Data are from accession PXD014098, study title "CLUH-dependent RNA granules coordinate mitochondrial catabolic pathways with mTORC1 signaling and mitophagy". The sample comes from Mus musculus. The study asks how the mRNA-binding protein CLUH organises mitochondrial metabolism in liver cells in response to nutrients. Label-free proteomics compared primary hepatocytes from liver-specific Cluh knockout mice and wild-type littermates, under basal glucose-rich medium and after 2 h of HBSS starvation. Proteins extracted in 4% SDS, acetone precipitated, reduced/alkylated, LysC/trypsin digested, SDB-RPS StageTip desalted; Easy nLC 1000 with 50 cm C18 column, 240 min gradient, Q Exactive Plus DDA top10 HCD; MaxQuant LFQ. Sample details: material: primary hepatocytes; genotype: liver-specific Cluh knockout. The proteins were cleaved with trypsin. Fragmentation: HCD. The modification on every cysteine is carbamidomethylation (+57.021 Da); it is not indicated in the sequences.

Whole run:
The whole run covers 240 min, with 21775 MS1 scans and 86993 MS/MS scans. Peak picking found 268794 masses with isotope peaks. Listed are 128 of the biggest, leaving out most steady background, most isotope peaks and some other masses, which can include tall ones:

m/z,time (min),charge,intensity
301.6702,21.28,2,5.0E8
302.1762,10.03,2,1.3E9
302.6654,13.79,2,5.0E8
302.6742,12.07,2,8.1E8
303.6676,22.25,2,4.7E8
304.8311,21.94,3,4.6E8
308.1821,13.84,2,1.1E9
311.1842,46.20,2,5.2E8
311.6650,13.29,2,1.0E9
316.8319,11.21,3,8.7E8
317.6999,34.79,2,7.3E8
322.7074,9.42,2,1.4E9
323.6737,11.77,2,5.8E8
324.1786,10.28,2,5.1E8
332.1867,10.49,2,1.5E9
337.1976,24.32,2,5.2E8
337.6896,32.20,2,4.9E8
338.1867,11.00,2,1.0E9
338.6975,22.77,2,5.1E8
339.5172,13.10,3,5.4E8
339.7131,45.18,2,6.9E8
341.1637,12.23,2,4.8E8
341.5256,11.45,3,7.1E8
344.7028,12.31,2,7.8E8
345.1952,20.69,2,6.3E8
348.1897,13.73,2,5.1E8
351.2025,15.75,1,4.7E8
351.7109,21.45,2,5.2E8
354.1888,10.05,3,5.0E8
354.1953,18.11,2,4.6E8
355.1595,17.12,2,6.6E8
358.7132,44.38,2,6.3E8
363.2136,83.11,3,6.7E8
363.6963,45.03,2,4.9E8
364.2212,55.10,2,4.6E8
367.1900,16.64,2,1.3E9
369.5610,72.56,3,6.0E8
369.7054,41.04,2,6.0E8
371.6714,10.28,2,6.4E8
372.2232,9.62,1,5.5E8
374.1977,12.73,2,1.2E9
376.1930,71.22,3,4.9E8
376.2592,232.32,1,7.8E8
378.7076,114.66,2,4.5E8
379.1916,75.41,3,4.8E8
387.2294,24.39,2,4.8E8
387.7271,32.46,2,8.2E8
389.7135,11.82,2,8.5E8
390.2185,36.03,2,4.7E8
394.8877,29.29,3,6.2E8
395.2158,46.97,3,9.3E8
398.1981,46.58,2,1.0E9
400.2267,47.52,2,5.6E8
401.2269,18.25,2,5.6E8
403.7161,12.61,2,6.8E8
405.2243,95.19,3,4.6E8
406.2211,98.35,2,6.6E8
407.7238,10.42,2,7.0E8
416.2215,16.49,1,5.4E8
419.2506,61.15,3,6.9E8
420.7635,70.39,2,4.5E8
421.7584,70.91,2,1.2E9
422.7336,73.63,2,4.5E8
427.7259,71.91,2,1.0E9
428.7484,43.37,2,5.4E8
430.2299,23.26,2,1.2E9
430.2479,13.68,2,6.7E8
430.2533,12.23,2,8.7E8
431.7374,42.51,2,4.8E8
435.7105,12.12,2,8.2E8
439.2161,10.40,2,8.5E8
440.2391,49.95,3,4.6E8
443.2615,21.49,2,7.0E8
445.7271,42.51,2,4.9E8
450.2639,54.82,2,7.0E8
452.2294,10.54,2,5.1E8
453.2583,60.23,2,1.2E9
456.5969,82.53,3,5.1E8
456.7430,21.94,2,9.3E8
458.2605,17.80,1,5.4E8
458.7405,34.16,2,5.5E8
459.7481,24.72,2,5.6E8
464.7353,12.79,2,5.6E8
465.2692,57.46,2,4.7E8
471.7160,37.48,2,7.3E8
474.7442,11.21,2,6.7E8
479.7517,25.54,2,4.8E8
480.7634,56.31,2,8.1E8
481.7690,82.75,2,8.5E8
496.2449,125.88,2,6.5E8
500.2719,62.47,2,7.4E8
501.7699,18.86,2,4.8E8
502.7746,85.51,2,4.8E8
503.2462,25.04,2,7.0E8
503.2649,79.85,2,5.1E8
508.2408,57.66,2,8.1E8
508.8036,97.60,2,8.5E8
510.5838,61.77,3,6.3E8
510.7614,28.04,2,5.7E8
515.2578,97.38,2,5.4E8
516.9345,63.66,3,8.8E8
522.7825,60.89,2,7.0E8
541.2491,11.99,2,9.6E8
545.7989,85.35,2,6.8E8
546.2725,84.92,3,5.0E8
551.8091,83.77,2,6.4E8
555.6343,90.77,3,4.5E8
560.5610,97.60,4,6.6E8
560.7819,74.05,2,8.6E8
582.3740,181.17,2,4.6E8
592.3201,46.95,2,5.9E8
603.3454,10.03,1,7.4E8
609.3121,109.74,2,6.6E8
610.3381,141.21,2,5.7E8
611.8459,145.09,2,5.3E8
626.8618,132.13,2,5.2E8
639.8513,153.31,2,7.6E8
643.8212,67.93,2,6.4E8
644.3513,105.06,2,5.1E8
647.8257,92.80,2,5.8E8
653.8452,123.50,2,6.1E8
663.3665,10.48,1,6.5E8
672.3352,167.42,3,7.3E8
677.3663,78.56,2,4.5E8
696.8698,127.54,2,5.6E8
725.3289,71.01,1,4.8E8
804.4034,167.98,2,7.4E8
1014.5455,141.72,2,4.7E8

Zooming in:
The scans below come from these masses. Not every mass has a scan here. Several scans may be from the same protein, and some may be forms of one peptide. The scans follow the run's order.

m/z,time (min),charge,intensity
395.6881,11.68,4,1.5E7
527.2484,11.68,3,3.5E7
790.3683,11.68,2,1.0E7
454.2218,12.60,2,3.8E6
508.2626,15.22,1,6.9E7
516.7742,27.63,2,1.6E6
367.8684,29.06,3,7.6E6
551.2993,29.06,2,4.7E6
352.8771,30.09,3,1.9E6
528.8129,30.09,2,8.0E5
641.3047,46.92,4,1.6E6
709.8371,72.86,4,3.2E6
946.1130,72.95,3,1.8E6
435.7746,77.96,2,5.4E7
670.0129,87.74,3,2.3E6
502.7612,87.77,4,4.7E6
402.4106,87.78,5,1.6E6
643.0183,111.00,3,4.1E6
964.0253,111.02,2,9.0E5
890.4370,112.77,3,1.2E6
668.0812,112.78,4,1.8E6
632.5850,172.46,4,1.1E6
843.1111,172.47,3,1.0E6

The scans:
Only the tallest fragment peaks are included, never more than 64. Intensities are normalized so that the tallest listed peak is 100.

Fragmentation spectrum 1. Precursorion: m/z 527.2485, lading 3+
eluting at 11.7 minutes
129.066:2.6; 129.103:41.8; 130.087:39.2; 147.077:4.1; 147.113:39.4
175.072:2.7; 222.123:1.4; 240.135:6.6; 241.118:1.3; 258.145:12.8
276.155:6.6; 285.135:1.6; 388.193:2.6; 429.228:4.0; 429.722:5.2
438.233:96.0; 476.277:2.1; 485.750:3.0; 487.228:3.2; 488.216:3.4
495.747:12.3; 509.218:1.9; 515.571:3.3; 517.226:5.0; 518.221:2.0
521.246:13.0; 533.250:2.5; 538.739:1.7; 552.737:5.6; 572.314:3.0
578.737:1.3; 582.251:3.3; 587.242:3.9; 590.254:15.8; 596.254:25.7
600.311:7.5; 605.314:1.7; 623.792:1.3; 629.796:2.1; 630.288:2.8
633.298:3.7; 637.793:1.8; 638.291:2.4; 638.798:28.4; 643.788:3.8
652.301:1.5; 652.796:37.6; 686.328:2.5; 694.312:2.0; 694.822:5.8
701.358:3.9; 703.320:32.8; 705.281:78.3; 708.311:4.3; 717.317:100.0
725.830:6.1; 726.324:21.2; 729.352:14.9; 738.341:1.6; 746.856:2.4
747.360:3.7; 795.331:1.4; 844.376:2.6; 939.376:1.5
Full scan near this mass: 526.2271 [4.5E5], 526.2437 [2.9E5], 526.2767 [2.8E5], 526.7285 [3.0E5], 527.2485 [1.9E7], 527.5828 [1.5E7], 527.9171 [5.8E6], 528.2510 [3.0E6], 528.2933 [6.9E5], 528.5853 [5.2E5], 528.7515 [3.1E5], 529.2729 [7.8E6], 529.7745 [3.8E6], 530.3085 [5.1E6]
Peptide: SSGRSDDNRESLEK [0.99]
Ions assigned:
129.066:2.6 unassigned; 129.103:41.8 y1-18; 130.087:39.2 y1-17; 147.077:4.1 a2; 147.113:39.4 y1
175.072:2.7 b2; 222.123:1.4 unassigned; 240.135:6.6 unassigned; 241.118:1.3 unassigned; 258.145:12.8 y2-18
276.155:6.6 y2; 285.135:1.6 unassigned; 388.193:2.6 b4; 429.228:4.0 y7-18(2+); 429.722:5.2 y7-17(2+)
438.233:96.0 y7(2+); 476.277:2.1 unassigned; 485.750:3.0 unassigned; 487.228:3.2 int(NRES); 488.216:3.4 b9(2+)
495.747:12.3 y8(2+); 509.218:1.9 unassigned; 515.571:3.3 unassigned; 517.226:5.0 unassigned; 518.221:2.0 unassigned
521.246:13.0 p-18(3+); 533.250:2.5 unassigned; 538.739:1.7 unassigned; 552.737:5.6 b10(2+); 572.314:3.0 unassigned
578.737:1.3 unassigned; 582.251:3.3 unassigned; 587.242:3.9 unassigned; 590.254:15.8 b6; 596.254:25.7 b11(2+)
600.311:7.5 unassigned; 605.314:1.7 y5; 623.792:1.3 unassigned; 629.796:2.1 unassigned; 630.288:2.8 unassigned
633.298:3.7 unassigned; 637.793:1.8 unassigned; 638.291:2.4 unassigned; 638.798:28.4 unassigned; 643.788:3.8 b12-18(2+)
652.301:1.5 unassigned; 652.796:37.6 b12(2+); 686.328:2.5 unassigned; 694.312:2.0 unassigned; 694.822:5.8 y12-17(2+)
701.358:3.9 unassigned; 703.320:32.8 unassigned; 705.281:78.3 b7; 708.311:4.3 b13-18(2+); 717.317:100.0 b13(2+)
725.830:6.1 unassigned; 726.324:21.2 unassigned; 729.352:14.9 unassigned; 738.341:1.6 y13-17(2+); 746.856:2.4 y13(2+)
747.360:3.7 y13(2+) isotope; 795.331:1.4 unassigned; 844.376:2.6 unassigned; 939.376:1.5 unassigned

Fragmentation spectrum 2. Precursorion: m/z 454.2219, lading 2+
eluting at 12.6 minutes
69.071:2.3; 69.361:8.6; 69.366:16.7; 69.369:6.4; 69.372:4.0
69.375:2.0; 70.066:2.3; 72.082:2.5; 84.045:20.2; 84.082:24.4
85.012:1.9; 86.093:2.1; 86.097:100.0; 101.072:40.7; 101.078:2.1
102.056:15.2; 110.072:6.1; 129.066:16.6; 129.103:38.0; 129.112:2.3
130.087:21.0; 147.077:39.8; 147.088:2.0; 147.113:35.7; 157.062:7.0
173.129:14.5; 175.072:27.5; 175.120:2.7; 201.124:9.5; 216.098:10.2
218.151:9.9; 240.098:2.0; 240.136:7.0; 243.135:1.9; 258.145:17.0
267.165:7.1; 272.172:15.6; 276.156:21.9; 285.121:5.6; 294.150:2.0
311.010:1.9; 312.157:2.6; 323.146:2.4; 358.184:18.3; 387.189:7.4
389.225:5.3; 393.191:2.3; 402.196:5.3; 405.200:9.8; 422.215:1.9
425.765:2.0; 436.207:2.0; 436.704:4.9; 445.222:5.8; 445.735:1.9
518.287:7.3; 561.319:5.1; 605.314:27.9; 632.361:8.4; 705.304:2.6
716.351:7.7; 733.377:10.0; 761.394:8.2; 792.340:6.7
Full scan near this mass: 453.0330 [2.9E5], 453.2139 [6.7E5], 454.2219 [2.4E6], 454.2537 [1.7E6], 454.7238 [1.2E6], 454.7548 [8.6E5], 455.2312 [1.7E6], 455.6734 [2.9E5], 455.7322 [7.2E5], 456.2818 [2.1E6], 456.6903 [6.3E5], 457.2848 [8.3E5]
Peptide: SSQSLEEK [0.99]
Ions assigned:
69.071:2.3 unassigned; 69.361:8.6 unassigned; 69.366:16.7 unassigned; 69.369:6.4 unassigned; 69.372:4.0 unassigned
69.375:2.0 unassigned; 70.066:2.3 unassigned; 72.082:2.5 unassigned; 84.045:20.2 Imm-E-18; 84.082:24.4 Imm-K-17
85.012:1.9 unassigned; 86.093:2.1 unassigned; 86.097:100.0 Imm-L/I; 101.072:40.7 Imm-Q; 101.078:2.1 unassigned
102.056:15.2 Imm-E; 110.072:6.1 unassigned; 129.066:16.6 unassigned; 129.103:38.0 y1-18; 129.112:2.3 unassigned
130.087:21.0 y1-17; 147.077:39.8 a2; 147.088:2.0 unassigned; 147.113:35.7 y1; 157.062:7.0 b2-18
173.129:14.5 int(SL-28); 175.072:27.5 b2; 175.120:2.7 unassigned; 201.124:9.5 int(SL); 216.098:10.2 int(SQ)
218.151:9.9 unassigned; 240.098:2.0 unassigned; 240.136:7.0 unassigned; 243.135:1.9 int(LE); 258.145:17.0 y2-18
267.165:7.1 unassigned; 272.172:15.6 unassigned; 276.156:21.9 y2; 285.121:5.6 b3-18; 294.150:2.0 unassigned
311.010:1.9 unassigned; 312.157:2.6 unassigned; 323.146:2.4 unassigned; 358.184:18.3 y6-18(2+); 387.189:7.4 y3-18
389.225:5.3 unassigned; 393.191:2.3 unassigned; 402.196:5.3 y7-17(2+); 405.200:9.8 y3; 422.215:1.9 unassigned
425.765:2.0 unassigned; 436.207:2.0 unassigned; 436.704:4.9 unassigned; 445.222:5.8 p-18(2+); 445.735:1.9 unassigned
518.287:7.3 y4; 561.319:5.1 unassigned; 605.314:27.9 y5; 632.361:8.4 unassigned; 705.304:2.6 unassigned
716.351:7.7 y6-17; 733.377:10.0 y6; 761.394:8.2 unassigned; 792.340:6.7 unassigned

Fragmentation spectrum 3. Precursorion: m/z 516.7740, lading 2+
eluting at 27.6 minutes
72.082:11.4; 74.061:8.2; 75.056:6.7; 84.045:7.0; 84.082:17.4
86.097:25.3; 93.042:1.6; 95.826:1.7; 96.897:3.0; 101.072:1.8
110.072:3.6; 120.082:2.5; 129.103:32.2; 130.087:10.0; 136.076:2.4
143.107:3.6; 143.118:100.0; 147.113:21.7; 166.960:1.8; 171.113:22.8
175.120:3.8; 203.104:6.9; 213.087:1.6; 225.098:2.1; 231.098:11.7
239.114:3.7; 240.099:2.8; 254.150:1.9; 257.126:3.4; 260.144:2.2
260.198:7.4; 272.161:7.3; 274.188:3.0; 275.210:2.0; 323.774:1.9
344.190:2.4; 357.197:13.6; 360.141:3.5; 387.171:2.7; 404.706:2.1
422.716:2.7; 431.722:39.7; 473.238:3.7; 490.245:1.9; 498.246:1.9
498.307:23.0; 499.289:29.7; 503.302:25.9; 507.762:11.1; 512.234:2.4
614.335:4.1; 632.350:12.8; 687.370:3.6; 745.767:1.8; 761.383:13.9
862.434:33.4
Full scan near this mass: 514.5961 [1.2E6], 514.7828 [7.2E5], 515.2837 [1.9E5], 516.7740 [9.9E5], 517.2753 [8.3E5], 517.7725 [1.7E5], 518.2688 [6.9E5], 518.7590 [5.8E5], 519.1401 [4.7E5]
Peptide: GITEEPMKK [0.99]
Ions assigned:
72.082:11.4 unassigned; 74.061:8.2 Imm-T; 75.056:6.7 unassigned; 84.045:7.0 Imm-E-18; 84.082:17.4 Imm-K-17
86.097:25.3 Imm-L/I; 93.042:1.6 unassigned; 95.826:1.7 unassigned; 96.897:3.0 unassigned; 101.072:1.8 unassigned
110.072:3.6 unassigned; 120.082:2.5 unassigned; 129.103:32.2 y1-18; 130.087:10.0 y1-17; 136.076:2.4 unassigned
143.107:3.6 unassigned; 143.118:100.0 a2; 147.113:21.7 y1; 166.960:1.8 unassigned; 171.113:22.8 b2
175.120:3.8 unassigned; 203.104:6.9 int(TE-28); 213.087:1.6 int(TE-18); 225.098:2.1 unassigned; 231.098:11.7 int(TE)
239.114:3.7 unassigned; 240.099:2.8 unassigned; 254.150:1.9 b3-18; 257.126:3.4 unassigned; 260.144:2.2 int(MK)
260.198:7.4 unassigned; 272.161:7.3 b3; 274.188:3.0 unassigned; 275.210:2.0 y2; 323.774:1.9 unassigned
344.190:2.4 unassigned; 357.197:13.6 int(PMK); 360.141:3.5 int(TEE); 387.171:2.7 unassigned; 404.706:2.1 unassigned
422.716:2.7 y7-18(2+); 431.722:39.7 y7(2+); 473.238:3.7 unassigned; 490.245:1.9 unassigned; 498.246:1.9 unassigned
498.307:23.0 unassigned; 499.289:29.7 unassigned; 503.302:25.9 y4; 507.762:11.1 unassigned; 512.234:2.4 b5-18
614.335:4.1 y5-18; 632.350:12.8 y5; 687.370:3.6 unassigned; 745.767:1.8 unassigned; 761.383:13.9 y6
862.434:33.4 y7

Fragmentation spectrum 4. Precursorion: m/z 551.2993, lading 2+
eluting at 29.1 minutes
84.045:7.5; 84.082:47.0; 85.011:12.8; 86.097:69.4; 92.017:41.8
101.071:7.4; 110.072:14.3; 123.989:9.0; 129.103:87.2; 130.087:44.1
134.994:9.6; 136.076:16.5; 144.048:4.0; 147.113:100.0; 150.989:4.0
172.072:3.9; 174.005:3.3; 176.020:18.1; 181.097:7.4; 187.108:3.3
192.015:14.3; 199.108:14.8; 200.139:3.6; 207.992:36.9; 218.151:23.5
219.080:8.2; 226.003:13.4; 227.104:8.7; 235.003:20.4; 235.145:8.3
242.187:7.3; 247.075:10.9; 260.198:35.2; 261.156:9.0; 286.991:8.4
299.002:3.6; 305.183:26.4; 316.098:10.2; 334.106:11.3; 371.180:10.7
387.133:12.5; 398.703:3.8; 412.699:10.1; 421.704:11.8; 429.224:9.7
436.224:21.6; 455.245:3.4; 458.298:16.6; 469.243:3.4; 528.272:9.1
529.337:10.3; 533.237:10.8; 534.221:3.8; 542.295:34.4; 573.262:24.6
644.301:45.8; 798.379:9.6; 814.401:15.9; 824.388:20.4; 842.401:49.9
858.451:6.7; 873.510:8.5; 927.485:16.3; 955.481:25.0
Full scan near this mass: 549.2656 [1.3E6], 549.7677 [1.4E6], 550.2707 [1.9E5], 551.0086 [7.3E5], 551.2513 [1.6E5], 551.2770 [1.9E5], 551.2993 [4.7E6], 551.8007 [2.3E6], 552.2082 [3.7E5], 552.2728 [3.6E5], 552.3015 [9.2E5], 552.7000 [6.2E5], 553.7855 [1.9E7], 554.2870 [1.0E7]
Peptide: SREAEAPTLK [0.99]
Ions assigned:
84.045:7.5 Imm-E-18; 84.082:47.0 Imm-K-17; 85.011:12.8 unassigned; 86.097:69.4 Imm-L/I; 92.017:41.8 unassigned
101.071:7.4 unassigned; 110.072:14.3 unassigned; 123.989:9.0 unassigned; 129.103:87.2 y1-18; 130.087:44.1 y1-17
134.994:9.6 unassigned; 136.076:16.5 unassigned; 144.048:4.0 unassigned; 147.113:100.0 y1; 150.989:4.0 unassigned
172.072:3.9 unassigned; 174.005:3.3 unassigned; 176.020:18.1 unassigned; 181.097:7.4 int(PT-18); 187.108:3.3 unassigned
192.015:14.3 unassigned; 199.108:14.8 int(PT); 200.139:3.6 unassigned; 207.992:36.9 unassigned; 218.151:23.5 unassigned
219.080:8.2 unassigned; 226.003:13.4 unassigned; 227.104:8.7 unassigned; 235.003:20.4 unassigned; 235.145:8.3 unassigned
242.187:7.3 y2-18; 247.075:10.9 unassigned; 260.198:35.2 y2; 261.156:9.0 unassigned; 286.991:8.4 unassigned
299.002:3.6 unassigned; 305.183:26.4 unassigned; 316.098:10.2 unassigned; 334.106:11.3 unassigned; 371.180:10.7 b7(2+)
387.133:12.5 unassigned; 398.703:3.8 unassigned; 412.699:10.1 b8-18(2+); 421.704:11.8 b8(2+); 429.224:9.7 unassigned
436.224:21.6 unassigned; 455.245:3.4 unassigned; 458.298:16.6 y4; 469.243:3.4 b9-18(2+); 528.272:9.1 unassigned
529.337:10.3 y5; 533.237:10.8 unassigned; 534.221:3.8 unassigned; 542.295:34.4 p-18(2+); 573.262:24.6 b5
644.301:45.8 b6; 798.379:9.6 unassigned; 814.401:15.9 a8; 824.388:20.4 b8-18; 842.401:49.9 b8
858.451:6.7 y8; 873.510:8.5 unassigned; 927.485:16.3 a9; 955.481:25.0 b9

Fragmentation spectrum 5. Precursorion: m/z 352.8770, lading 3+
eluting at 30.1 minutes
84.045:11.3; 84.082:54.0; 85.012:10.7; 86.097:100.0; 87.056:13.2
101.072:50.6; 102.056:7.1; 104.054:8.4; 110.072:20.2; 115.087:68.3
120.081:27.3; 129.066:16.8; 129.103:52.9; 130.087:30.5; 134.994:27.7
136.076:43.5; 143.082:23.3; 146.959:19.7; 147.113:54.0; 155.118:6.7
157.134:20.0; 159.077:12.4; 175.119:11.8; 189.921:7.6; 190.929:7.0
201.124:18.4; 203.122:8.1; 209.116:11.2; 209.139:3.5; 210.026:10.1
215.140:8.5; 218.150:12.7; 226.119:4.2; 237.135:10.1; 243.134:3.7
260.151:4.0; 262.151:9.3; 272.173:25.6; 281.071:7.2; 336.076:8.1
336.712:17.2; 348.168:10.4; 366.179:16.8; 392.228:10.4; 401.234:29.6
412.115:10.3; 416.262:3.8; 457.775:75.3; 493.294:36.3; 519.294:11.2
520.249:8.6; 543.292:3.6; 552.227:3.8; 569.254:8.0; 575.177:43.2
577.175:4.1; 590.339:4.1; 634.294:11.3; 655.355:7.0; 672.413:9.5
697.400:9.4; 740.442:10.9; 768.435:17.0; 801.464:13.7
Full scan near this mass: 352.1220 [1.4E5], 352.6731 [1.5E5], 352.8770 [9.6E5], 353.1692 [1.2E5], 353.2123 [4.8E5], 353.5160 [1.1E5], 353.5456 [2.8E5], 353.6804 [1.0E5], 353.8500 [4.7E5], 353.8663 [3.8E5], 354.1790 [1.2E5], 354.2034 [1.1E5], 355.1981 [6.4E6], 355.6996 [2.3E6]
Peptide: AALEQRGLAK [0.99]
Ions assigned:
84.045:11.3 Imm-E-18; 84.082:54.0 Imm-K-17; 85.012:10.7 unassigned; 86.097:100.0 Imm-L/I; 87.056:13.2 unassigned
101.072:50.6 Imm-Q; 102.056:7.1 Imm-E; 104.054:8.4 unassigned; 110.072:20.2 unassigned; 115.087:68.3 a2
120.081:27.3 unassigned; 129.066:16.8 unassigned; 129.103:52.9 y1-18; 130.087:30.5 y1-17; 134.994:27.7 unassigned
136.076:43.5 unassigned; 143.082:23.3 b2; 146.959:19.7 unassigned; 147.113:54.0 y1; 155.118:6.7 unassigned
157.134:20.0 unassigned; 159.077:12.4 unassigned; 175.119:11.8 unassigned; 189.921:7.6 unassigned; 190.929:7.0 unassigned
201.124:18.4 y2-17; 203.122:8.1 unassigned; 209.116:11.2 unassigned; 209.139:3.5 unassigned; 210.026:10.1 unassigned
215.140:8.5 int(LE-28); 218.150:12.7 y2; 226.119:4.2 unassigned; 237.135:10.1 unassigned; 243.134:3.7 int(LE)
260.151:4.0 unassigned; 262.151:9.3 unassigned; 272.173:25.6 unassigned; 281.071:7.2 unassigned; 336.076:8.1 unassigned
336.712:17.2 y6(2+); 348.168:10.4 unassigned; 366.179:16.8 unassigned; 392.228:10.4 y7-18(2+); 401.234:29.6 y7(2+)
412.115:10.3 unassigned; 416.262:3.8 unassigned; 457.775:75.3 y8(2+); 493.294:36.3 y9(2+); 519.294:11.2 unassigned
520.249:8.6 unassigned; 543.292:3.6 unassigned; 552.227:3.8 unassigned; 569.254:8.0 unassigned; 575.177:43.2 unassigned
577.175:4.1 unassigned; 590.339:4.1 unassigned; 634.294:11.3 unassigned; 655.355:7.0 unassigned; 672.413:9.5 y6
697.400:9.4 unassigned; 740.442:10.9 unassigned; 768.435:17.0 unassigned; 801.464:13.7 y7

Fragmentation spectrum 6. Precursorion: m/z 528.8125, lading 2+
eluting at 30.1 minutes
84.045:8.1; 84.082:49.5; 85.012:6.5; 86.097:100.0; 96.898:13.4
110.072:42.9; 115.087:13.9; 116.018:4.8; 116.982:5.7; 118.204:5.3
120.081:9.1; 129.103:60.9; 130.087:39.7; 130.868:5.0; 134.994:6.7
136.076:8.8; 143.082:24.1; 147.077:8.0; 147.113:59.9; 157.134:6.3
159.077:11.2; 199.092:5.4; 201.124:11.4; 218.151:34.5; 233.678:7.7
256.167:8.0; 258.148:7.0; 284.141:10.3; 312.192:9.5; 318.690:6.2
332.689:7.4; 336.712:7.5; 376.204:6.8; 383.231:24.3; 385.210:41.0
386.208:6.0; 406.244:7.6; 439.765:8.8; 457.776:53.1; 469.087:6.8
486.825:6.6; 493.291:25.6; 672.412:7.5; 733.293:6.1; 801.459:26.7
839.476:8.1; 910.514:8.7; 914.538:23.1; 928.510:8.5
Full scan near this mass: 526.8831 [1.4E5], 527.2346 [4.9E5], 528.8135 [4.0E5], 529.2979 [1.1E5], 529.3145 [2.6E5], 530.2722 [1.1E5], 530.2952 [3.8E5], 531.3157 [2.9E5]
Same neutral mass as scan 5, in a different charge state and at about the same time. Recurring here: scan 5's b2, y1, y2, y6, y6(2+), y7, y8(2+) and y9(2+).
Peptide: AALEQRGLAK [0.99]
Ions assigned:
84.045:8.1 Imm-E-18; 84.082:49.5 Imm-K-17; 85.012:6.5 unassigned; 86.097:100.0 Imm-L/I; 96.898:13.4 unassigned
110.072:42.9 unassigned; 115.087:13.9 a2; 116.018:4.8 unassigned; 116.982:5.7 unassigned; 118.204:5.3 unassigned
120.081:9.1 unassigned; 129.103:60.9 y1-18; 130.087:39.7 y1-17; 130.868:5.0 unassigned; 134.994:6.7 unassigned
136.076:8.8 unassigned; 143.082:24.1 b2; 147.077:8.0 unassigned; 147.113:59.9 y1; 157.134:6.3 unassigned
159.077:11.2 unassigned; 199.092:5.4 unassigned; 201.124:11.4 y2-17; 218.151:34.5 y2; 233.678:7.7 unassigned
256.167:8.0 b3; 258.148:7.0 unassigned; 284.141:10.3 unassigned; 312.192:9.5 unassigned; 318.690:6.2 unassigned
332.689:7.4 unassigned; 336.712:7.5 y6(2+); 376.204:6.8 unassigned; 383.231:24.3 unassigned; 385.210:41.0 b4
386.208:6.0 unassigned; 406.244:7.6 unassigned; 439.765:8.8 unassigned; 457.776:53.1 y8(2+); 469.087:6.8 unassigned
486.825:6.6 unassigned; 493.291:25.6 y9(2+); 672.412:7.5 y6; 733.293:6.1 unassigned; 801.459:26.7 y7
839.476:8.1 b8; 910.514:8.7 b9; 914.538:23.1 y8; 928.510:8.5 unassigned

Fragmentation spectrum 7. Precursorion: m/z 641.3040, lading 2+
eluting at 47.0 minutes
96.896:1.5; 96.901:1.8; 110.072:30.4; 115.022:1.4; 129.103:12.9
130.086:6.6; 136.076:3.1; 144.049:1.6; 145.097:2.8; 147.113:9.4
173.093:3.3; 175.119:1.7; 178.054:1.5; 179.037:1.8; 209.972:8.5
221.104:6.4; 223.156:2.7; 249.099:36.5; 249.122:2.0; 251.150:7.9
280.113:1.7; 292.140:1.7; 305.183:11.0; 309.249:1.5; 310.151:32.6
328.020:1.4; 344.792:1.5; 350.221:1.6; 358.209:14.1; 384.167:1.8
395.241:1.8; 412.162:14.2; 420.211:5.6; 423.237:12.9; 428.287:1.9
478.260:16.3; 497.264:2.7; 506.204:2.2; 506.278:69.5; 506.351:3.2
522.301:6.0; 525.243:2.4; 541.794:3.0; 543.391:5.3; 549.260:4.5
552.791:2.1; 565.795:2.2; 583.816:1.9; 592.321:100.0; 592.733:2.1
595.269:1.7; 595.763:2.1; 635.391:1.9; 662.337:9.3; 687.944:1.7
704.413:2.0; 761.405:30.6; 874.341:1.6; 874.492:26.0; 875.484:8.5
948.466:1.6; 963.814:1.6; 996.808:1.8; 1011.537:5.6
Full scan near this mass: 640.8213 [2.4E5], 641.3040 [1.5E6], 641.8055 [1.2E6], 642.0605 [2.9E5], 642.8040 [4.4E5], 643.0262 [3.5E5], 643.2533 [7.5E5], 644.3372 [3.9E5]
Peptide: unidentified

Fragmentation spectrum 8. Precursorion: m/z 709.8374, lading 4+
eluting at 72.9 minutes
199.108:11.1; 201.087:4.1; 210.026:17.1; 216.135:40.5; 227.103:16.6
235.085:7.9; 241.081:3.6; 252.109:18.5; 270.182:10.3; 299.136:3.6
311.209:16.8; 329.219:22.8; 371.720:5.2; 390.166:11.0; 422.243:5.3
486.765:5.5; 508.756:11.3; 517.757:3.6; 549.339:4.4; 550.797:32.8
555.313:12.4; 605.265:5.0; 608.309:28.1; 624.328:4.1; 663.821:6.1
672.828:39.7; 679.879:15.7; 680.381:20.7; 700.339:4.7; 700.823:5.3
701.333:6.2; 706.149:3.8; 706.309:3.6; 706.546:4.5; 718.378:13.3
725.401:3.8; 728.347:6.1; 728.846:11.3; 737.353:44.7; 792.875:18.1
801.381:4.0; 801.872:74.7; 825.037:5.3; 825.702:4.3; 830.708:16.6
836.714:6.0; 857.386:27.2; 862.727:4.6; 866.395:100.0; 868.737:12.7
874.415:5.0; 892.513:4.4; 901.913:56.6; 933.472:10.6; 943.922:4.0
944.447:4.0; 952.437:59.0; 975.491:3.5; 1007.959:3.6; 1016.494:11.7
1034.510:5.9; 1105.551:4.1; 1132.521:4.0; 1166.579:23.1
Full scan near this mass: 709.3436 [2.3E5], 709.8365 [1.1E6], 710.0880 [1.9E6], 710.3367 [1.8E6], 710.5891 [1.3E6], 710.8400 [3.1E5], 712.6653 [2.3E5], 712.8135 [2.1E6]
Peptide: SKLPEYSQTAEEEEDQETPSRNLR [0.99]
Ions assigned:
199.108:11.1 b2-17; 201.087:4.1 int(AE); 210.026:17.1 unassigned; 216.135:40.5 b2; 227.103:16.6 int(PE)
235.085:7.9 unassigned; 241.081:3.6 unassigned; 252.109:18.5 unassigned; 270.182:10.3 unassigned; 299.136:3.6 unassigned
311.209:16.8 b3-18; 329.219:22.8 b3; 371.720:5.2 y6(2+); 390.166:11.0 int(PEY); 422.243:5.3 y7(2+)
486.765:5.5 y8(2+); 508.756:11.3 b9-18(2+); 517.757:3.6 b9(2+); 549.339:4.4 unassigned; 550.797:32.8 y9(2+)
555.313:12.4 b5; 605.265:5.0 unassigned; 608.309:28.1 y10(2+); 624.328:4.1 unassigned; 663.821:6.1 y11-18(2+)
672.828:39.7 y11(2+); 679.879:15.7 unassigned; 680.381:20.7 unassigned; 700.339:4.7 unassigned; 700.823:5.3 unassigned
701.333:6.2 unassigned; 706.149:3.8 unassigned; 706.309:3.6 int(PEYSQT); 706.546:4.5 unassigned; 718.378:13.3 b6
725.401:3.8 y6-17; 728.347:6.1 y12-18(2+); 728.846:11.3 y12-17(2+); 737.353:44.7 y12(2+); 792.875:18.1 y13-18(2+)
801.381:4.0 unassigned; 801.872:74.7 y13(2+); 825.037:5.3 unassigned; 825.702:4.3 unassigned; 830.708:16.6 unassigned
836.714:6.0 y21(3+); 857.386:27.2 y14-18(2+); 862.727:4.6 unassigned; 866.395:100.0 y14(2+); 868.737:12.7 unassigned
874.415:5.0 y22(3+); 892.513:4.4 unassigned; 901.913:56.6 y15(2+); 933.472:10.6 b8; 943.922:4.0 y16-17(2+)
944.447:4.0 unassigned; 952.437:59.0 y16(2+); 975.491:3.5 unassigned; 1007.959:3.6 y17-17(2+); 1016.494:11.7 b9-18
1034.510:5.9 b9; 1105.551:4.1 b10; 1132.521:4.0 y19-18(2+); 1166.579:23.1 unassigned

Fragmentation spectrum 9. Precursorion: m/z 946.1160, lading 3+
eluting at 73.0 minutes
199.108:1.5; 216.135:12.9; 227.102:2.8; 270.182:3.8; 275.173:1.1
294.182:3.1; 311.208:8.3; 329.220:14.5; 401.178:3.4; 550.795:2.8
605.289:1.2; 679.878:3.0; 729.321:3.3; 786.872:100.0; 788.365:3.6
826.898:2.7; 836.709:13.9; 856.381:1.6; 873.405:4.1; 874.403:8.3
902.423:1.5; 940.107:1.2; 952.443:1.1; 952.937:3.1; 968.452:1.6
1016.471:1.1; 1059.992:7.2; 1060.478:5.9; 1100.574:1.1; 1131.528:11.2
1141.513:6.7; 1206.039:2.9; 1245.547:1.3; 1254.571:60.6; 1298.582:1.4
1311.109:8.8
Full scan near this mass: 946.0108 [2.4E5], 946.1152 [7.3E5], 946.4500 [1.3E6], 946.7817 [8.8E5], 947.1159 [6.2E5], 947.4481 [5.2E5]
Same neutral mass as scan 8, in a different charge state and at about the same time. The peaks in common include scan 8's b2, b3, y9(2+), y16(2+), y21(3+) and y22(3+).
Peptide: SKLPEYSQTAEEEEDQETPSRNLR [0.90]
Ions assigned:
199.108:1.5 b2-17; 216.135:12.9 b2; 227.102:2.8 int(PE); 270.182:3.8 unassigned; 275.173:1.1 unassigned
294.182:3.1 unassigned; 311.208:8.3 b3-18; 329.220:14.5 b3; 401.178:3.4 unassigned; 550.795:2.8 y9(2+)
605.289:1.2 unassigned; 679.878:3.0 unassigned; 729.321:3.3 unassigned; 786.872:100.0 unassigned; 788.365:3.6 unassigned
826.898:2.7 unassigned; 836.709:13.9 y21(3+); 856.381:1.6 unassigned; 873.405:4.1 unassigned; 874.403:8.3 y22(3+)
902.423:1.5 unassigned; 940.107:1.2 p-18(3+); 952.443:1.1 y16(2+); 952.937:3.1 unassigned; 968.452:1.6 unassigned
1016.471:1.1 y17(2+); 1059.992:7.2 y18(2+); 1060.478:5.9 unassigned; 1100.574:1.1 y9; 1131.528:11.2 unassigned
1141.513:6.7 y19(2+); 1206.039:2.9 y20(2+); 1245.547:1.3 y21-18(2+); 1254.571:60.6 y21(2+); 1298.582:1.4 unassigned
1311.109:8.8 y22(2+)

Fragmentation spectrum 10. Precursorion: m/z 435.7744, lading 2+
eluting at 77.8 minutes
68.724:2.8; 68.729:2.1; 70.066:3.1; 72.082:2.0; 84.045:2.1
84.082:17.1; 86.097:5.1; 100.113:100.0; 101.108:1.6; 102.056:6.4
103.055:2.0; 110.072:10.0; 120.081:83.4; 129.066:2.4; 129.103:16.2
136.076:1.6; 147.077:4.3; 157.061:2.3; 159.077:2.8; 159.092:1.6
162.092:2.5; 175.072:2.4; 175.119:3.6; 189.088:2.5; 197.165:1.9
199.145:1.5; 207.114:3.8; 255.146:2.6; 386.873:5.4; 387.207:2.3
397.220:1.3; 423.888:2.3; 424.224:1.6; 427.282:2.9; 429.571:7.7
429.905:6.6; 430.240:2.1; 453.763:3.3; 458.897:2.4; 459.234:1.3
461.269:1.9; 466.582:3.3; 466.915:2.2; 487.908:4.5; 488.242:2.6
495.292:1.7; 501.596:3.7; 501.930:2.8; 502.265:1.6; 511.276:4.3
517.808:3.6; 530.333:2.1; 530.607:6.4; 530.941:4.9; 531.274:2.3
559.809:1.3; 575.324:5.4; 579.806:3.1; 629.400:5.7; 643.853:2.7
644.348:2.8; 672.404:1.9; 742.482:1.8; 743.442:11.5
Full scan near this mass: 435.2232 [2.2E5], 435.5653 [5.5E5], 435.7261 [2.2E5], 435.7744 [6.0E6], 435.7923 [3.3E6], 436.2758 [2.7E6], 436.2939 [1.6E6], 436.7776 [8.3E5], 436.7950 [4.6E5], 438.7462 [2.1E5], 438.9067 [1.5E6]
Peptide: GAIEVLIR [0.50]; alternatively QLVEILR [0.10]; alternatively something unlisted [0.40]
Ions assigned for the first candidate:
68.724:2.8 unassigned; 68.729:2.1 unassigned; 70.066:3.1 unassigned; 72.082:2.0 Imm-V; 84.045:2.1 Imm-E-18
84.082:17.1 unassigned; 86.097:5.1 Imm-L/I; 100.113:100.0 unassigned; 101.108:1.6 unassigned; 102.056:6.4 Imm-E
103.055:2.0 unassigned; 110.072:10.0 unassigned; 120.081:83.4 unassigned; 129.066:2.4 b2; 129.103:16.2 unassigned
136.076:1.6 unassigned; 147.077:4.3 unassigned; 157.061:2.3 unassigned; 159.077:2.8 unassigned; 159.092:1.6 unassigned
162.092:2.5 unassigned; 175.072:2.4 unassigned; 175.119:3.6 y1; 189.088:2.5 unassigned; 197.165:1.9 unassigned
199.145:1.5 unassigned; 207.114:3.8 unassigned; 255.146:2.6 unassigned; 386.873:5.4 unassigned; 387.207:2.3 unassigned
397.220:1.3 unassigned; 423.888:2.3 unassigned; 424.224:1.6 unassigned; 427.282:2.9 unassigned; 429.571:7.7 unassigned
429.905:6.6 unassigned; 430.240:2.1 unassigned; 453.763:3.3 unassigned; 458.897:2.4 unassigned; 459.234:1.3 unassigned
461.269:1.9 unassigned; 466.582:3.3 unassigned; 466.915:2.2 unassigned; 487.908:4.5 unassigned; 488.242:2.6 unassigned
495.292:1.7 unassigned; 501.596:3.7 unassigned; 501.930:2.8 unassigned; 502.265:1.6 unassigned; 511.276:4.3 unassigned
517.808:3.6 unassigned; 530.333:2.1 unassigned; 530.607:6.4 unassigned; 530.941:4.9 unassigned; 531.274:2.3 unassigned
559.809:1.3 unassigned; 575.324:5.4 unassigned; 579.806:3.1 unassigned; 629.400:5.7 y5; 643.853:2.7 unassigned
644.348:2.8 unassigned; 672.404:1.9 unassigned; 742.482:1.8 y6; 743.442:11.5 unassigned

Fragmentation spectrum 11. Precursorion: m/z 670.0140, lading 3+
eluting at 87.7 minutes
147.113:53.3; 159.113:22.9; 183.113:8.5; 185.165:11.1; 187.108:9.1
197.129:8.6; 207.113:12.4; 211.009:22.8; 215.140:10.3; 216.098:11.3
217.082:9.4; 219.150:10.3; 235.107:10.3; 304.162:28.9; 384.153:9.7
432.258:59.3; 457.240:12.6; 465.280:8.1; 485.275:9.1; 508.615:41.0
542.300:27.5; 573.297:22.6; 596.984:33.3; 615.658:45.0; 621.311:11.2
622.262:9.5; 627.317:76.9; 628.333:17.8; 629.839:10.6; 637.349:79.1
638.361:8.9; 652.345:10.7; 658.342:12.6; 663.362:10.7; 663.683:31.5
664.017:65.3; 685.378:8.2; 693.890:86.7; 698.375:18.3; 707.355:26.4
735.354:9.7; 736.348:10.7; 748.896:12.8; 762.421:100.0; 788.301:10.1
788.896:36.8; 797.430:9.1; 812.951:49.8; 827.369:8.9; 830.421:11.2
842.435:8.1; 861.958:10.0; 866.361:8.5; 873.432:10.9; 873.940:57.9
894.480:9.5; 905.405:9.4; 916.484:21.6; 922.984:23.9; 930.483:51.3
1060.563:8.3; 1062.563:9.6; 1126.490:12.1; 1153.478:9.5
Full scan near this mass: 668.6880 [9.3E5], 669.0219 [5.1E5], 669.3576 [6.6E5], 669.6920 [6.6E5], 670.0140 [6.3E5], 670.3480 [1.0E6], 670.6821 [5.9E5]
Peptide: YGYTHLSAGELLRDERK [0.99]
Ions assigned:
147.113:53.3 y1; 159.113:22.9 unassigned; 183.113:8.5 unassigned; 185.165:11.1 unassigned; 187.108:9.1 unassigned
197.129:8.6 unassigned; 207.113:12.4 unassigned; 211.009:22.8 unassigned; 215.140:10.3 unassigned; 216.098:11.3 int(SAG)
217.082:9.4 unassigned; 219.150:10.3 unassigned; 235.107:10.3 unassigned; 304.162:28.9 unassigned; 384.153:9.7 b3
432.258:59.3 y3; 457.240:12.6 unassigned; 465.280:8.1 y7(2+); 485.275:9.1 unassigned; 508.615:41.0 unassigned
542.300:27.5 y14(3+); 573.297:22.6 unassigned; 596.984:33.3 unassigned; 615.658:45.0 y16(3+); 621.311:11.2 unassigned
622.262:9.5 b5; 627.317:76.9 unassigned; 628.333:17.8 y11-18(2+); 629.839:10.6 unassigned; 637.349:79.1 y11(2+)
638.361:8.9 unassigned; 652.345:10.7 unassigned; 658.342:12.6 unassigned; 663.362:10.7 unassigned; 663.683:31.5 unassigned
664.017:65.3 p-18(3+); 685.378:8.2 y5-18; 693.890:86.7 y12(2+); 698.375:18.3 unassigned; 707.355:26.4 a6
735.354:9.7 b6; 736.348:10.7 unassigned; 748.896:12.8 unassigned; 762.421:100.0 y13(2+); 788.301:10.1 unassigned
788.896:36.8 b14(2+); 797.430:9.1 unassigned; 812.951:49.8 y14(2+); 827.369:8.9 unassigned; 830.421:11.2 unassigned
842.435:8.1 unassigned; 861.958:10.0 unassigned; 866.361:8.5 unassigned; 873.432:10.9 unassigned; 873.940:57.9 unassigned
894.480:9.5 y15(2+); 905.405:9.4 unassigned; 916.484:21.6 unassigned; 922.984:23.9 y16(2+); 930.483:51.3 unassigned
1060.563:8.3 unassigned; 1062.563:9.6 unassigned; 1126.490:12.1 unassigned; 1153.478:9.5 unassigned

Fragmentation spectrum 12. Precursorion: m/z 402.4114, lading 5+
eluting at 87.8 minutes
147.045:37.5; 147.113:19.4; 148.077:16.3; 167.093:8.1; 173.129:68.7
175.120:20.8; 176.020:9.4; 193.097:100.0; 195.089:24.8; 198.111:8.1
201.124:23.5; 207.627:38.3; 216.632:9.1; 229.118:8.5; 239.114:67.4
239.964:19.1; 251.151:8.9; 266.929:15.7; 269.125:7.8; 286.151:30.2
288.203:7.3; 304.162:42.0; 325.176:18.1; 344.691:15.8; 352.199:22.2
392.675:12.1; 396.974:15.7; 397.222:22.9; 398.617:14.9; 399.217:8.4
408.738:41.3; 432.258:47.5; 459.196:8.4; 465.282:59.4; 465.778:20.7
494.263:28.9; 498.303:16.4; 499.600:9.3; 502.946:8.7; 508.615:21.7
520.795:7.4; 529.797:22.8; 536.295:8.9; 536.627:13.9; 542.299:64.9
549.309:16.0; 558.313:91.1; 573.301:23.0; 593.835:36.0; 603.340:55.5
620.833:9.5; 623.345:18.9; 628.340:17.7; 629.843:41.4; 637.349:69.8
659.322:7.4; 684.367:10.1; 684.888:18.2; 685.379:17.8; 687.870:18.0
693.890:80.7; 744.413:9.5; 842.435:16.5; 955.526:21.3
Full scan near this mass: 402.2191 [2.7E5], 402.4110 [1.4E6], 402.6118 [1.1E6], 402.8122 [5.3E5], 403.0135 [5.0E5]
Same neutral mass as scan 11, in a different charge state and at about the same time. Shared peaks include that scan's y1, y3, y7(2+), y11(2+), y12(2+) and y14(3+).
Peptide: YGYTHLSAGELLRDERK [0.99]
Ions assigned:
147.045:37.5 unassigned; 147.113:19.4 y1; 148.077:16.3 unassigned; 167.093:8.1 unassigned; 173.129:68.7 int(LS-28)
175.120:20.8 unassigned; 176.020:9.4 unassigned; 193.097:100.0 a2; 195.089:24.8 unassigned; 198.111:8.1 unassigned
201.124:23.5 int(LS); 207.627:38.3 y3-18(2+); 216.632:9.1 y3(2+); 229.118:8.5 unassigned; 239.114:67.4 int(TH)
239.964:19.1 unassigned; 251.151:8.9 int(HL); 266.929:15.7 unassigned; 269.125:7.8 unassigned; 286.151:30.2 int(ER)
288.203:7.3 unassigned; 304.162:42.0 unassigned; 325.176:18.1 unassigned; 344.691:15.8 unassigned; 352.199:22.2 y5(2+)
392.675:12.1 unassigned; 396.974:15.7 unassigned; 397.222:22.9 unassigned; 398.617:14.9 unassigned; 399.217:8.4 unassigned
408.738:41.3 y6(2+); 432.258:47.5 y3; 459.196:8.4 int(GYTH); 465.282:59.4 y7(2+); 465.778:20.7 unassigned
494.263:28.9 unassigned; 498.303:16.4 int(LLRD); 499.600:9.3 unassigned; 502.946:8.7 unassigned; 508.615:21.7 y13(3+)
520.795:7.4 y8-18(2+); 529.797:22.8 unassigned; 536.295:8.9 unassigned; 536.627:13.9 unassigned; 542.299:64.9 y14(3+)
549.309:16.0 y9-18(2+); 558.313:91.1 y9(2+); 573.301:23.0 unassigned; 593.835:36.0 y10(2+); 603.340:55.5 unassigned
620.833:9.5 unassigned; 623.345:18.9 unassigned; 628.340:17.7 y11-18(2+); 629.843:41.4 unassigned; 637.349:69.8 y11(2+)
659.322:7.4 unassigned; 684.367:10.1 unassigned; 684.888:18.2 y12-18(2+); 685.379:17.8 y5-18; 687.870:18.0 unassigned
693.890:80.7 y12(2+); 744.413:9.5 unassigned; 842.435:16.5 unassigned; 955.526:21.3 unassigned

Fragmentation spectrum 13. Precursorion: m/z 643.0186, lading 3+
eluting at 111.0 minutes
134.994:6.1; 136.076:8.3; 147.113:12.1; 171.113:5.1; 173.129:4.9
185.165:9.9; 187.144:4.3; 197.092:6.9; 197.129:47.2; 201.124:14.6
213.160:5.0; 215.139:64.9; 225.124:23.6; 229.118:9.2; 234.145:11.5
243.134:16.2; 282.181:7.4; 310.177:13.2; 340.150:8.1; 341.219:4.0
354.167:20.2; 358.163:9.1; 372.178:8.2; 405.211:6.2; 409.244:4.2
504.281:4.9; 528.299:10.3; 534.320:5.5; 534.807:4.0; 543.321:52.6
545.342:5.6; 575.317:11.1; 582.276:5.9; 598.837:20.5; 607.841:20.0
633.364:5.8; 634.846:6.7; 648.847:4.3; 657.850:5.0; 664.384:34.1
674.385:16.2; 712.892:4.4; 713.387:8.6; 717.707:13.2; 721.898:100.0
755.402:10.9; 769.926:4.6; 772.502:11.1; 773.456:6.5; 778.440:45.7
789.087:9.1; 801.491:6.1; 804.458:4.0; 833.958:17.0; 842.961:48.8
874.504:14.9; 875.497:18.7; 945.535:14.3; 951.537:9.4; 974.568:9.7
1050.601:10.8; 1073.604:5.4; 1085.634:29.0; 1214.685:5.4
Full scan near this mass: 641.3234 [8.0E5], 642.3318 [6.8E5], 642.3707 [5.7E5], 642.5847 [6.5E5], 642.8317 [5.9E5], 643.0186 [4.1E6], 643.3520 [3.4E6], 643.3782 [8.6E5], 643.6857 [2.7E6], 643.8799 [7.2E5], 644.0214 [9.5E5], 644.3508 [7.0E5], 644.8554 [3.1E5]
Peptide: EIEIDIEPTDKVERIK [0.99]
Ions assigned:
134.994:6.1 unassigned; 136.076:8.3 unassigned; 147.113:12.1 y1; 171.113:5.1 unassigned; 173.129:4.9 unassigned
185.165:9.9 unassigned; 187.144:4.3 unassigned; 197.092:6.9 unassigned; 197.129:47.2 unassigned; 201.124:14.6 int(ID-28)
213.160:5.0 unassigned; 215.139:64.9 a2; 225.124:23.6 b2-18; 229.118:9.2 int(ID); 234.145:11.5 unassigned
243.134:16.2 b2; 282.181:7.4 unassigned; 310.177:13.2 unassigned; 340.150:8.1 int(EID-18); 341.219:4.0 unassigned
354.167:20.2 b3-18; 358.163:9.1 int(EID); 372.178:8.2 b3; 405.211:6.2 unassigned; 409.244:4.2 unassigned
504.281:4.9 unassigned; 528.299:10.3 unassigned; 534.320:5.5 y9-18(2+); 534.807:4.0 y9-17(2+); 543.321:52.6 y9(2+)
545.342:5.6 y4; 575.317:11.1 unassigned; 582.276:5.9 b5-18; 598.837:20.5 y10-18(2+); 607.841:20.0 y10(2+)
633.364:5.8 unassigned; 634.846:6.7 unassigned; 648.847:4.3 unassigned; 657.850:5.0 unassigned; 664.384:34.1 y11(2+)
674.385:16.2 unassigned; 712.892:4.4 y12-18(2+); 713.387:8.6 y12-17(2+); 717.707:13.2 unassigned; 721.898:100.0 y12(2+)
755.402:10.9 unassigned; 769.926:4.6 y13-17(2+); 772.502:11.1 y6; 773.456:6.5 unassigned; 778.440:45.7 y13(2+)
789.087:9.1 unassigned; 801.491:6.1 unassigned; 804.458:4.0 unassigned; 833.958:17.0 y14-18(2+); 842.961:48.8 y14(2+)
874.504:14.9 unassigned; 875.497:18.7 unassigned; 945.535:14.3 unassigned; 951.537:9.4 unassigned; 974.568:9.7 unassigned
1050.601:10.8 unassigned; 1073.604:5.4 unassigned; 1085.634:29.0 y9; 1214.685:5.4 y10
Probably co-isolated: VLQATVVAVGSGGK/2 at m/z 643.38, with b2 213.16, b3 341.22, y5 405.21, y6 504.28, y7 575.32, y8 674.39, y9 773.46, y10 874.50, y11 945.54, y12 1073.60

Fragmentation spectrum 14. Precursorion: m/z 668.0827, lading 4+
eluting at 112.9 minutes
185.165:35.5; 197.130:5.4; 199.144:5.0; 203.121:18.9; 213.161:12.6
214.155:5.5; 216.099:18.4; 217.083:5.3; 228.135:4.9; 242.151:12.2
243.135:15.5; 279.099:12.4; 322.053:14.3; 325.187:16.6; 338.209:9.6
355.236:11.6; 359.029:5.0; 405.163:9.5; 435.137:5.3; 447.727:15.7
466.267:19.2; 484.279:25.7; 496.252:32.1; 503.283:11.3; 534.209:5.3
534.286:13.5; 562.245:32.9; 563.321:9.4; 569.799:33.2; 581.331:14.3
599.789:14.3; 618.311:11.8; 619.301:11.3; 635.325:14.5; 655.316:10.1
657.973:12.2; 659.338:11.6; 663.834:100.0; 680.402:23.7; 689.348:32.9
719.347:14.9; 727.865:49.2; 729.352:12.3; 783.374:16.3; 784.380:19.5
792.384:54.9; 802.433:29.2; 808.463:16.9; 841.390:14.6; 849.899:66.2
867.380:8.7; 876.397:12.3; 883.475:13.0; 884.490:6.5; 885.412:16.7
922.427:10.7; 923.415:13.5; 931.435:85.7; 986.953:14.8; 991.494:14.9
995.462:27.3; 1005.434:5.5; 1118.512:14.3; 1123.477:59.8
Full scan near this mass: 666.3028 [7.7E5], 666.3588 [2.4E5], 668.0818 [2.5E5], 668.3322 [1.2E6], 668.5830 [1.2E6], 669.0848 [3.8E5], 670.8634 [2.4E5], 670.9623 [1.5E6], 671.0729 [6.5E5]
Peptide: QLIEPVQYDEQGMAFSTSEGRRK [0.99]
Ions assigned:
185.165:35.5 unassigned; 197.130:5.4 int(PV); 199.144:5.0 unassigned; 203.121:18.9 unassigned; 213.161:12.6 unassigned
214.155:5.5 a2; 216.099:18.4 unassigned; 217.083:5.3 int(SE); 228.135:4.9 int(VQ); 242.151:12.2 b2
243.135:15.5 int(IE); 279.099:12.4 int(YD); 322.053:14.3 unassigned; 325.187:16.6 int(PVQ); 338.209:9.6 b3-17
355.236:11.6 b3; 359.029:5.0 unassigned; 405.163:9.5 int(STSE); 435.137:5.3 unassigned; 447.727:15.7 unassigned
466.267:19.2 b4-18; 484.279:25.7 b4; 496.252:32.1 unassigned; 503.283:11.3 unassigned; 534.209:5.3 unassigned
534.286:13.5 y9(2+); 562.245:32.9 unassigned; 563.321:9.4 b5-18; 569.799:33.2 y10(2+); 581.331:14.3 b5
599.789:14.3 unassigned; 618.311:11.8 unassigned; 619.301:11.3 unassigned; 635.325:14.5 y11(2+); 655.316:10.1 y12-17(2+)
657.973:12.2 unassigned; 659.338:11.6 unassigned; 663.834:100.0 y12(2+); 680.402:23.7 b6; 689.348:32.9 unassigned
719.347:14.9 y13-17(2+); 727.865:49.2 y13(2+); 729.352:12.3 y19(3+); 783.374:16.3 y14-18(2+); 784.380:19.5 unassigned
792.384:54.9 y14(2+); 802.433:29.2 unassigned; 808.463:16.9 b7; 841.390:14.6 y15-17(2+); 849.899:66.2 y15(2+)
867.380:8.7 unassigned; 876.397:12.3 unassigned; 883.475:13.0 unassigned; 884.490:6.5 unassigned; 885.412:16.7 unassigned
922.427:10.7 y16-18(2+); 923.415:13.5 unassigned; 931.435:85.7 y16(2+); 986.953:14.8 y17-17(2+); 991.494:14.9 unassigned
995.462:27.3 y17(2+); 1005.434:5.5 unassigned; 1118.512:14.3 unassigned; 1123.477:59.8 unassigned

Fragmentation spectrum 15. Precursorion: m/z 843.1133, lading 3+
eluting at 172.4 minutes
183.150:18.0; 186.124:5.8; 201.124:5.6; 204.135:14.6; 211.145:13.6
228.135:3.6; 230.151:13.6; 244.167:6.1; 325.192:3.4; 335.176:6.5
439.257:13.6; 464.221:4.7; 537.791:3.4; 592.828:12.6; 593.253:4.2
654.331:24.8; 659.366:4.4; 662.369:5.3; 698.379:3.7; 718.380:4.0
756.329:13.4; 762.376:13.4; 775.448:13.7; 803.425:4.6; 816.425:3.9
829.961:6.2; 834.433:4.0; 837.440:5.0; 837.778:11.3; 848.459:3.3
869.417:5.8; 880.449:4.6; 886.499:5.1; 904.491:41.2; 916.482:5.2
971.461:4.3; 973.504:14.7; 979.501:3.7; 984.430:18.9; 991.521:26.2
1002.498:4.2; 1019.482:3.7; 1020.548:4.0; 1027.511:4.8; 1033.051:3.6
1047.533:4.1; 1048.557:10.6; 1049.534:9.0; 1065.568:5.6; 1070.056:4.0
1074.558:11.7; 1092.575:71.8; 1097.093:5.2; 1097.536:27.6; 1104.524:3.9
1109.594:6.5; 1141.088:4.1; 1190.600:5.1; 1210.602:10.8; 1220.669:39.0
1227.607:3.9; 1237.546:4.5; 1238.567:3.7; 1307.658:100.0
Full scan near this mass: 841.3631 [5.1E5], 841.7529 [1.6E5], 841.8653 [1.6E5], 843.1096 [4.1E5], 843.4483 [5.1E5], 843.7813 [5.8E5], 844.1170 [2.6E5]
Peptide: RIQTYLESTKPIIDLYEEMGK [0.99]
Ions assigned:
183.150:18.0 int(PI-28); 186.124:5.8 y2-18; 201.124:5.6 unassigned; 204.135:14.6 y2; 211.145:13.6 int(PI)
228.135:3.6 unassigned; 230.151:13.6 int(TK); 244.167:6.1 unassigned; 325.192:3.4 unassigned; 335.176:6.5 y3
439.257:13.6 int(PIID); 464.221:4.7 y4; 537.791:3.4 b9-18(2+); 592.828:12.6 unassigned; 593.253:4.2 y5
654.331:24.8 y11(2+); 659.366:4.4 b11(2+); 662.369:5.3 b5; 698.379:3.7 unassigned; 718.380:4.0 y12(2+)
756.329:13.4 y6; 762.376:13.4 unassigned; 775.448:13.7 b6; 803.425:4.6 y14-18(2+); 816.425:3.9 unassigned
829.961:6.2 b14(2+); 834.433:4.0 unassigned; 837.440:5.0 p-17(3+); 837.778:11.3 p-17(3+) isotope; 848.459:3.3 unassigned
869.417:5.8 y7; 880.449:4.6 unassigned; 886.499:5.1 b15(2+); 904.491:41.2 b7; 916.482:5.2 unassigned
971.461:4.3 unassigned; 973.504:14.7 b8-18; 979.501:3.7 unassigned; 984.430:18.9 y8; 991.521:26.2 b8
1002.498:4.2 unassigned; 1019.482:3.7 unassigned; 1020.548:4.0 unassigned; 1027.511:4.8 unassigned; 1033.051:3.6 unassigned
1047.533:4.1 unassigned; 1048.557:10.6 unassigned; 1049.534:9.0 unassigned; 1065.568:5.6 unassigned; 1070.056:4.0 unassigned
1074.558:11.7 b9-18; 1092.575:71.8 b9; 1097.093:5.2 b18(2+); 1097.536:27.6 y9; 1104.524:3.9 unassigned
1109.594:6.5 unassigned; 1141.088:4.1 unassigned; 1190.600:5.1 unassigned; 1210.602:10.8 y10; 1220.669:39.0 b10
1227.607:3.9 unassigned; 1237.546:4.5 unassigned; 1238.567:3.7 unassigned; 1307.658:100.0 y11

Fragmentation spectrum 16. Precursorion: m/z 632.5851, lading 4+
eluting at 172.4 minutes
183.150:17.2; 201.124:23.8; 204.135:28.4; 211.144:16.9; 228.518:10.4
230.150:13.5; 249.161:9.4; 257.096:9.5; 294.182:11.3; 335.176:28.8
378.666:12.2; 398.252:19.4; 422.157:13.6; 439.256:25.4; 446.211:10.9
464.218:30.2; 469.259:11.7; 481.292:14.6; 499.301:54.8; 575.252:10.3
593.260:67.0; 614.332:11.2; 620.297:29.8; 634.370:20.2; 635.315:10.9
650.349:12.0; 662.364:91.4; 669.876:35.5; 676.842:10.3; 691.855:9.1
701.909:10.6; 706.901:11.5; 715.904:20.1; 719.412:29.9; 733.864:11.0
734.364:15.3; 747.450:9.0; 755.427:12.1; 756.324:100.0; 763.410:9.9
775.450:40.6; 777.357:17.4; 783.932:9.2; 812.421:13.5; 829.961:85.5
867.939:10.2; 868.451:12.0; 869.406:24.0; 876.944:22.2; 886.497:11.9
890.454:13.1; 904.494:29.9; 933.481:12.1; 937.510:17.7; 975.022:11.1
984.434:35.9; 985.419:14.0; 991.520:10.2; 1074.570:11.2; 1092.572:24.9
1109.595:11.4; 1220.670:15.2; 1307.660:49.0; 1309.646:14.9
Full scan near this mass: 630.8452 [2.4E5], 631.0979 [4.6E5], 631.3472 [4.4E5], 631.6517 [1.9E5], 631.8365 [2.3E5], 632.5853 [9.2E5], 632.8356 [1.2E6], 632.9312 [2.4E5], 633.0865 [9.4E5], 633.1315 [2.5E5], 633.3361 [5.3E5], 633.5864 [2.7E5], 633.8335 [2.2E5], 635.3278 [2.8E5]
The same neutral mass as scan 15, at another charge and at about the same time. The peaks in common include scan 15's y2, y3, y4, y5, y6, y7, y8 and y11.
Peptide: RIQTYLESTKPIIDLYEEMGK [0.99]
Ions assigned:
183.150:17.2 int(PI-28); 201.124:23.8 unassigned; 204.135:28.4 y2; 211.144:16.9 int(PI); 228.518:10.4 unassigned
230.150:13.5 int(TK); 249.161:9.4 unassigned; 257.096:9.5 unassigned; 294.182:11.3 unassigned; 335.176:28.8 y3
378.666:12.2 y6(2+); 398.252:19.4 b3; 422.157:13.6 int(YEE); 439.256:25.4 int(PIID); 446.211:10.9 y4-18
464.218:30.2 y4; 469.259:11.7 unassigned; 481.292:14.6 b4-18; 499.301:54.8 b4; 575.252:10.3 y5-18
593.260:67.0 y5; 614.332:11.2 unassigned; 620.297:29.8 unassigned; 634.370:20.2 a5; 635.315:10.9 unassigned
650.349:12.0 b11-18(2+); 662.364:91.4 b5; 669.876:35.5 unassigned; 676.842:10.3 unassigned; 691.855:9.1 unassigned
701.909:10.6 unassigned; 706.901:11.5 b12-18(2+); 715.904:20.1 b12(2+); 719.412:29.9 unassigned; 733.864:11.0 unassigned
734.364:15.3 unassigned; 747.450:9.0 a6; 755.427:12.1 unassigned; 756.324:100.0 y6; 763.410:9.9 unassigned
775.450:40.6 b6; 777.357:17.4 unassigned; 783.932:9.2 unassigned; 812.421:13.5 y14(2+); 829.961:85.5 b14(2+)
867.939:10.2 y15-18(2+); 868.451:12.0 unassigned; 869.406:24.0 y7; 876.944:22.2 y15(2+); 886.497:11.9 b15(2+)
890.454:13.1 unassigned; 904.494:29.9 b7; 933.481:12.1 y16(2+); 937.510:17.7 unassigned; 975.022:11.1 unassigned
984.434:35.9 y8; 985.419:14.0 unassigned; 991.520:10.2 b8; 1074.570:11.2 b9-18; 1092.572:24.9 b9
1109.595:11.4 unassigned; 1220.670:15.2 b10; 1307.660:49.0 y11; 1309.646:14.9 unassigned

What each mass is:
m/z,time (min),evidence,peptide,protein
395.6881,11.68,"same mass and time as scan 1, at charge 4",SSGRSDDNRESLEK,Cmpk1
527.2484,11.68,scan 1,SSGRSDDNRESLEK,Cmpk1
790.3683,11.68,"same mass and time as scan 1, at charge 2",SSGRSDDNRESLEK,Cmpk1
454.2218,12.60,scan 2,SSQSLEEK,Acin1
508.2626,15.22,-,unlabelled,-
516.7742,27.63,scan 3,GITEEPMKK,Acin1
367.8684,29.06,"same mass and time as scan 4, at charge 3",SREAEAPTLK,Acin1
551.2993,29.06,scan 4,SREAEAPTLK,Acin1
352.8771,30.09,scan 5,AALEQRGLAK,Acin1
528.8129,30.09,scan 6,AALEQRGLAK,Acin1
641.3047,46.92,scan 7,unlabelled,-
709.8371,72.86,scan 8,SKLPEYSQTAEEEEDQETPSRNLR,Acin1
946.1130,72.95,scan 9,SKLPEYSQTAEEEEDQETPSRNLR,Acin1
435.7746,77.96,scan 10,GAIEVLIR (only a guess),-
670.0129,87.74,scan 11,YGYTHLSAGELLRDERK,Cmpk1
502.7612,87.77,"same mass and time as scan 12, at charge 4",YGYTHLSAGELLRDERK,Cmpk1
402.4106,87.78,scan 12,YGYTHLSAGELLRDERK,Cmpk1
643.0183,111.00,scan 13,EIEIDIEPTDKVERIK,Nedd8
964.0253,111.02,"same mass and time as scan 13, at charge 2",EIEIDIEPTDKVERIK,Nedd8
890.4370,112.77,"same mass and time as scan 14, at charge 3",QLIEPVQYDEQGMAFSTSEGRRK,Mrps9
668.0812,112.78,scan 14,QLIEPVQYDEQGMAFSTSEGRRK,Mrps9
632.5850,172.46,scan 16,RIQTYLESTKPIIDLYEEMGK,Cmpk1
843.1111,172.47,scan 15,RIQTYLESTKPIIDLYEEMGK,Cmpk1

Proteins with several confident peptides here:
- Scans 1, 11, 12, 15 and 16: 3 peptides of UMP-CMP kinase (Cmpk1, Q9DBP5). These scans cover residues 27-43 and 137-171 of its 196 residues.
- Scans 2, 3, 4, 5, 6, 8 and 9: 5 peptides of Apoptotic chromatin condensation inducer in the nucleus (Acin1, Q9JIX8). These scans cover residues 82-91, 236-259, 295-304, 379-386 and 541-549 of its 1338 residues.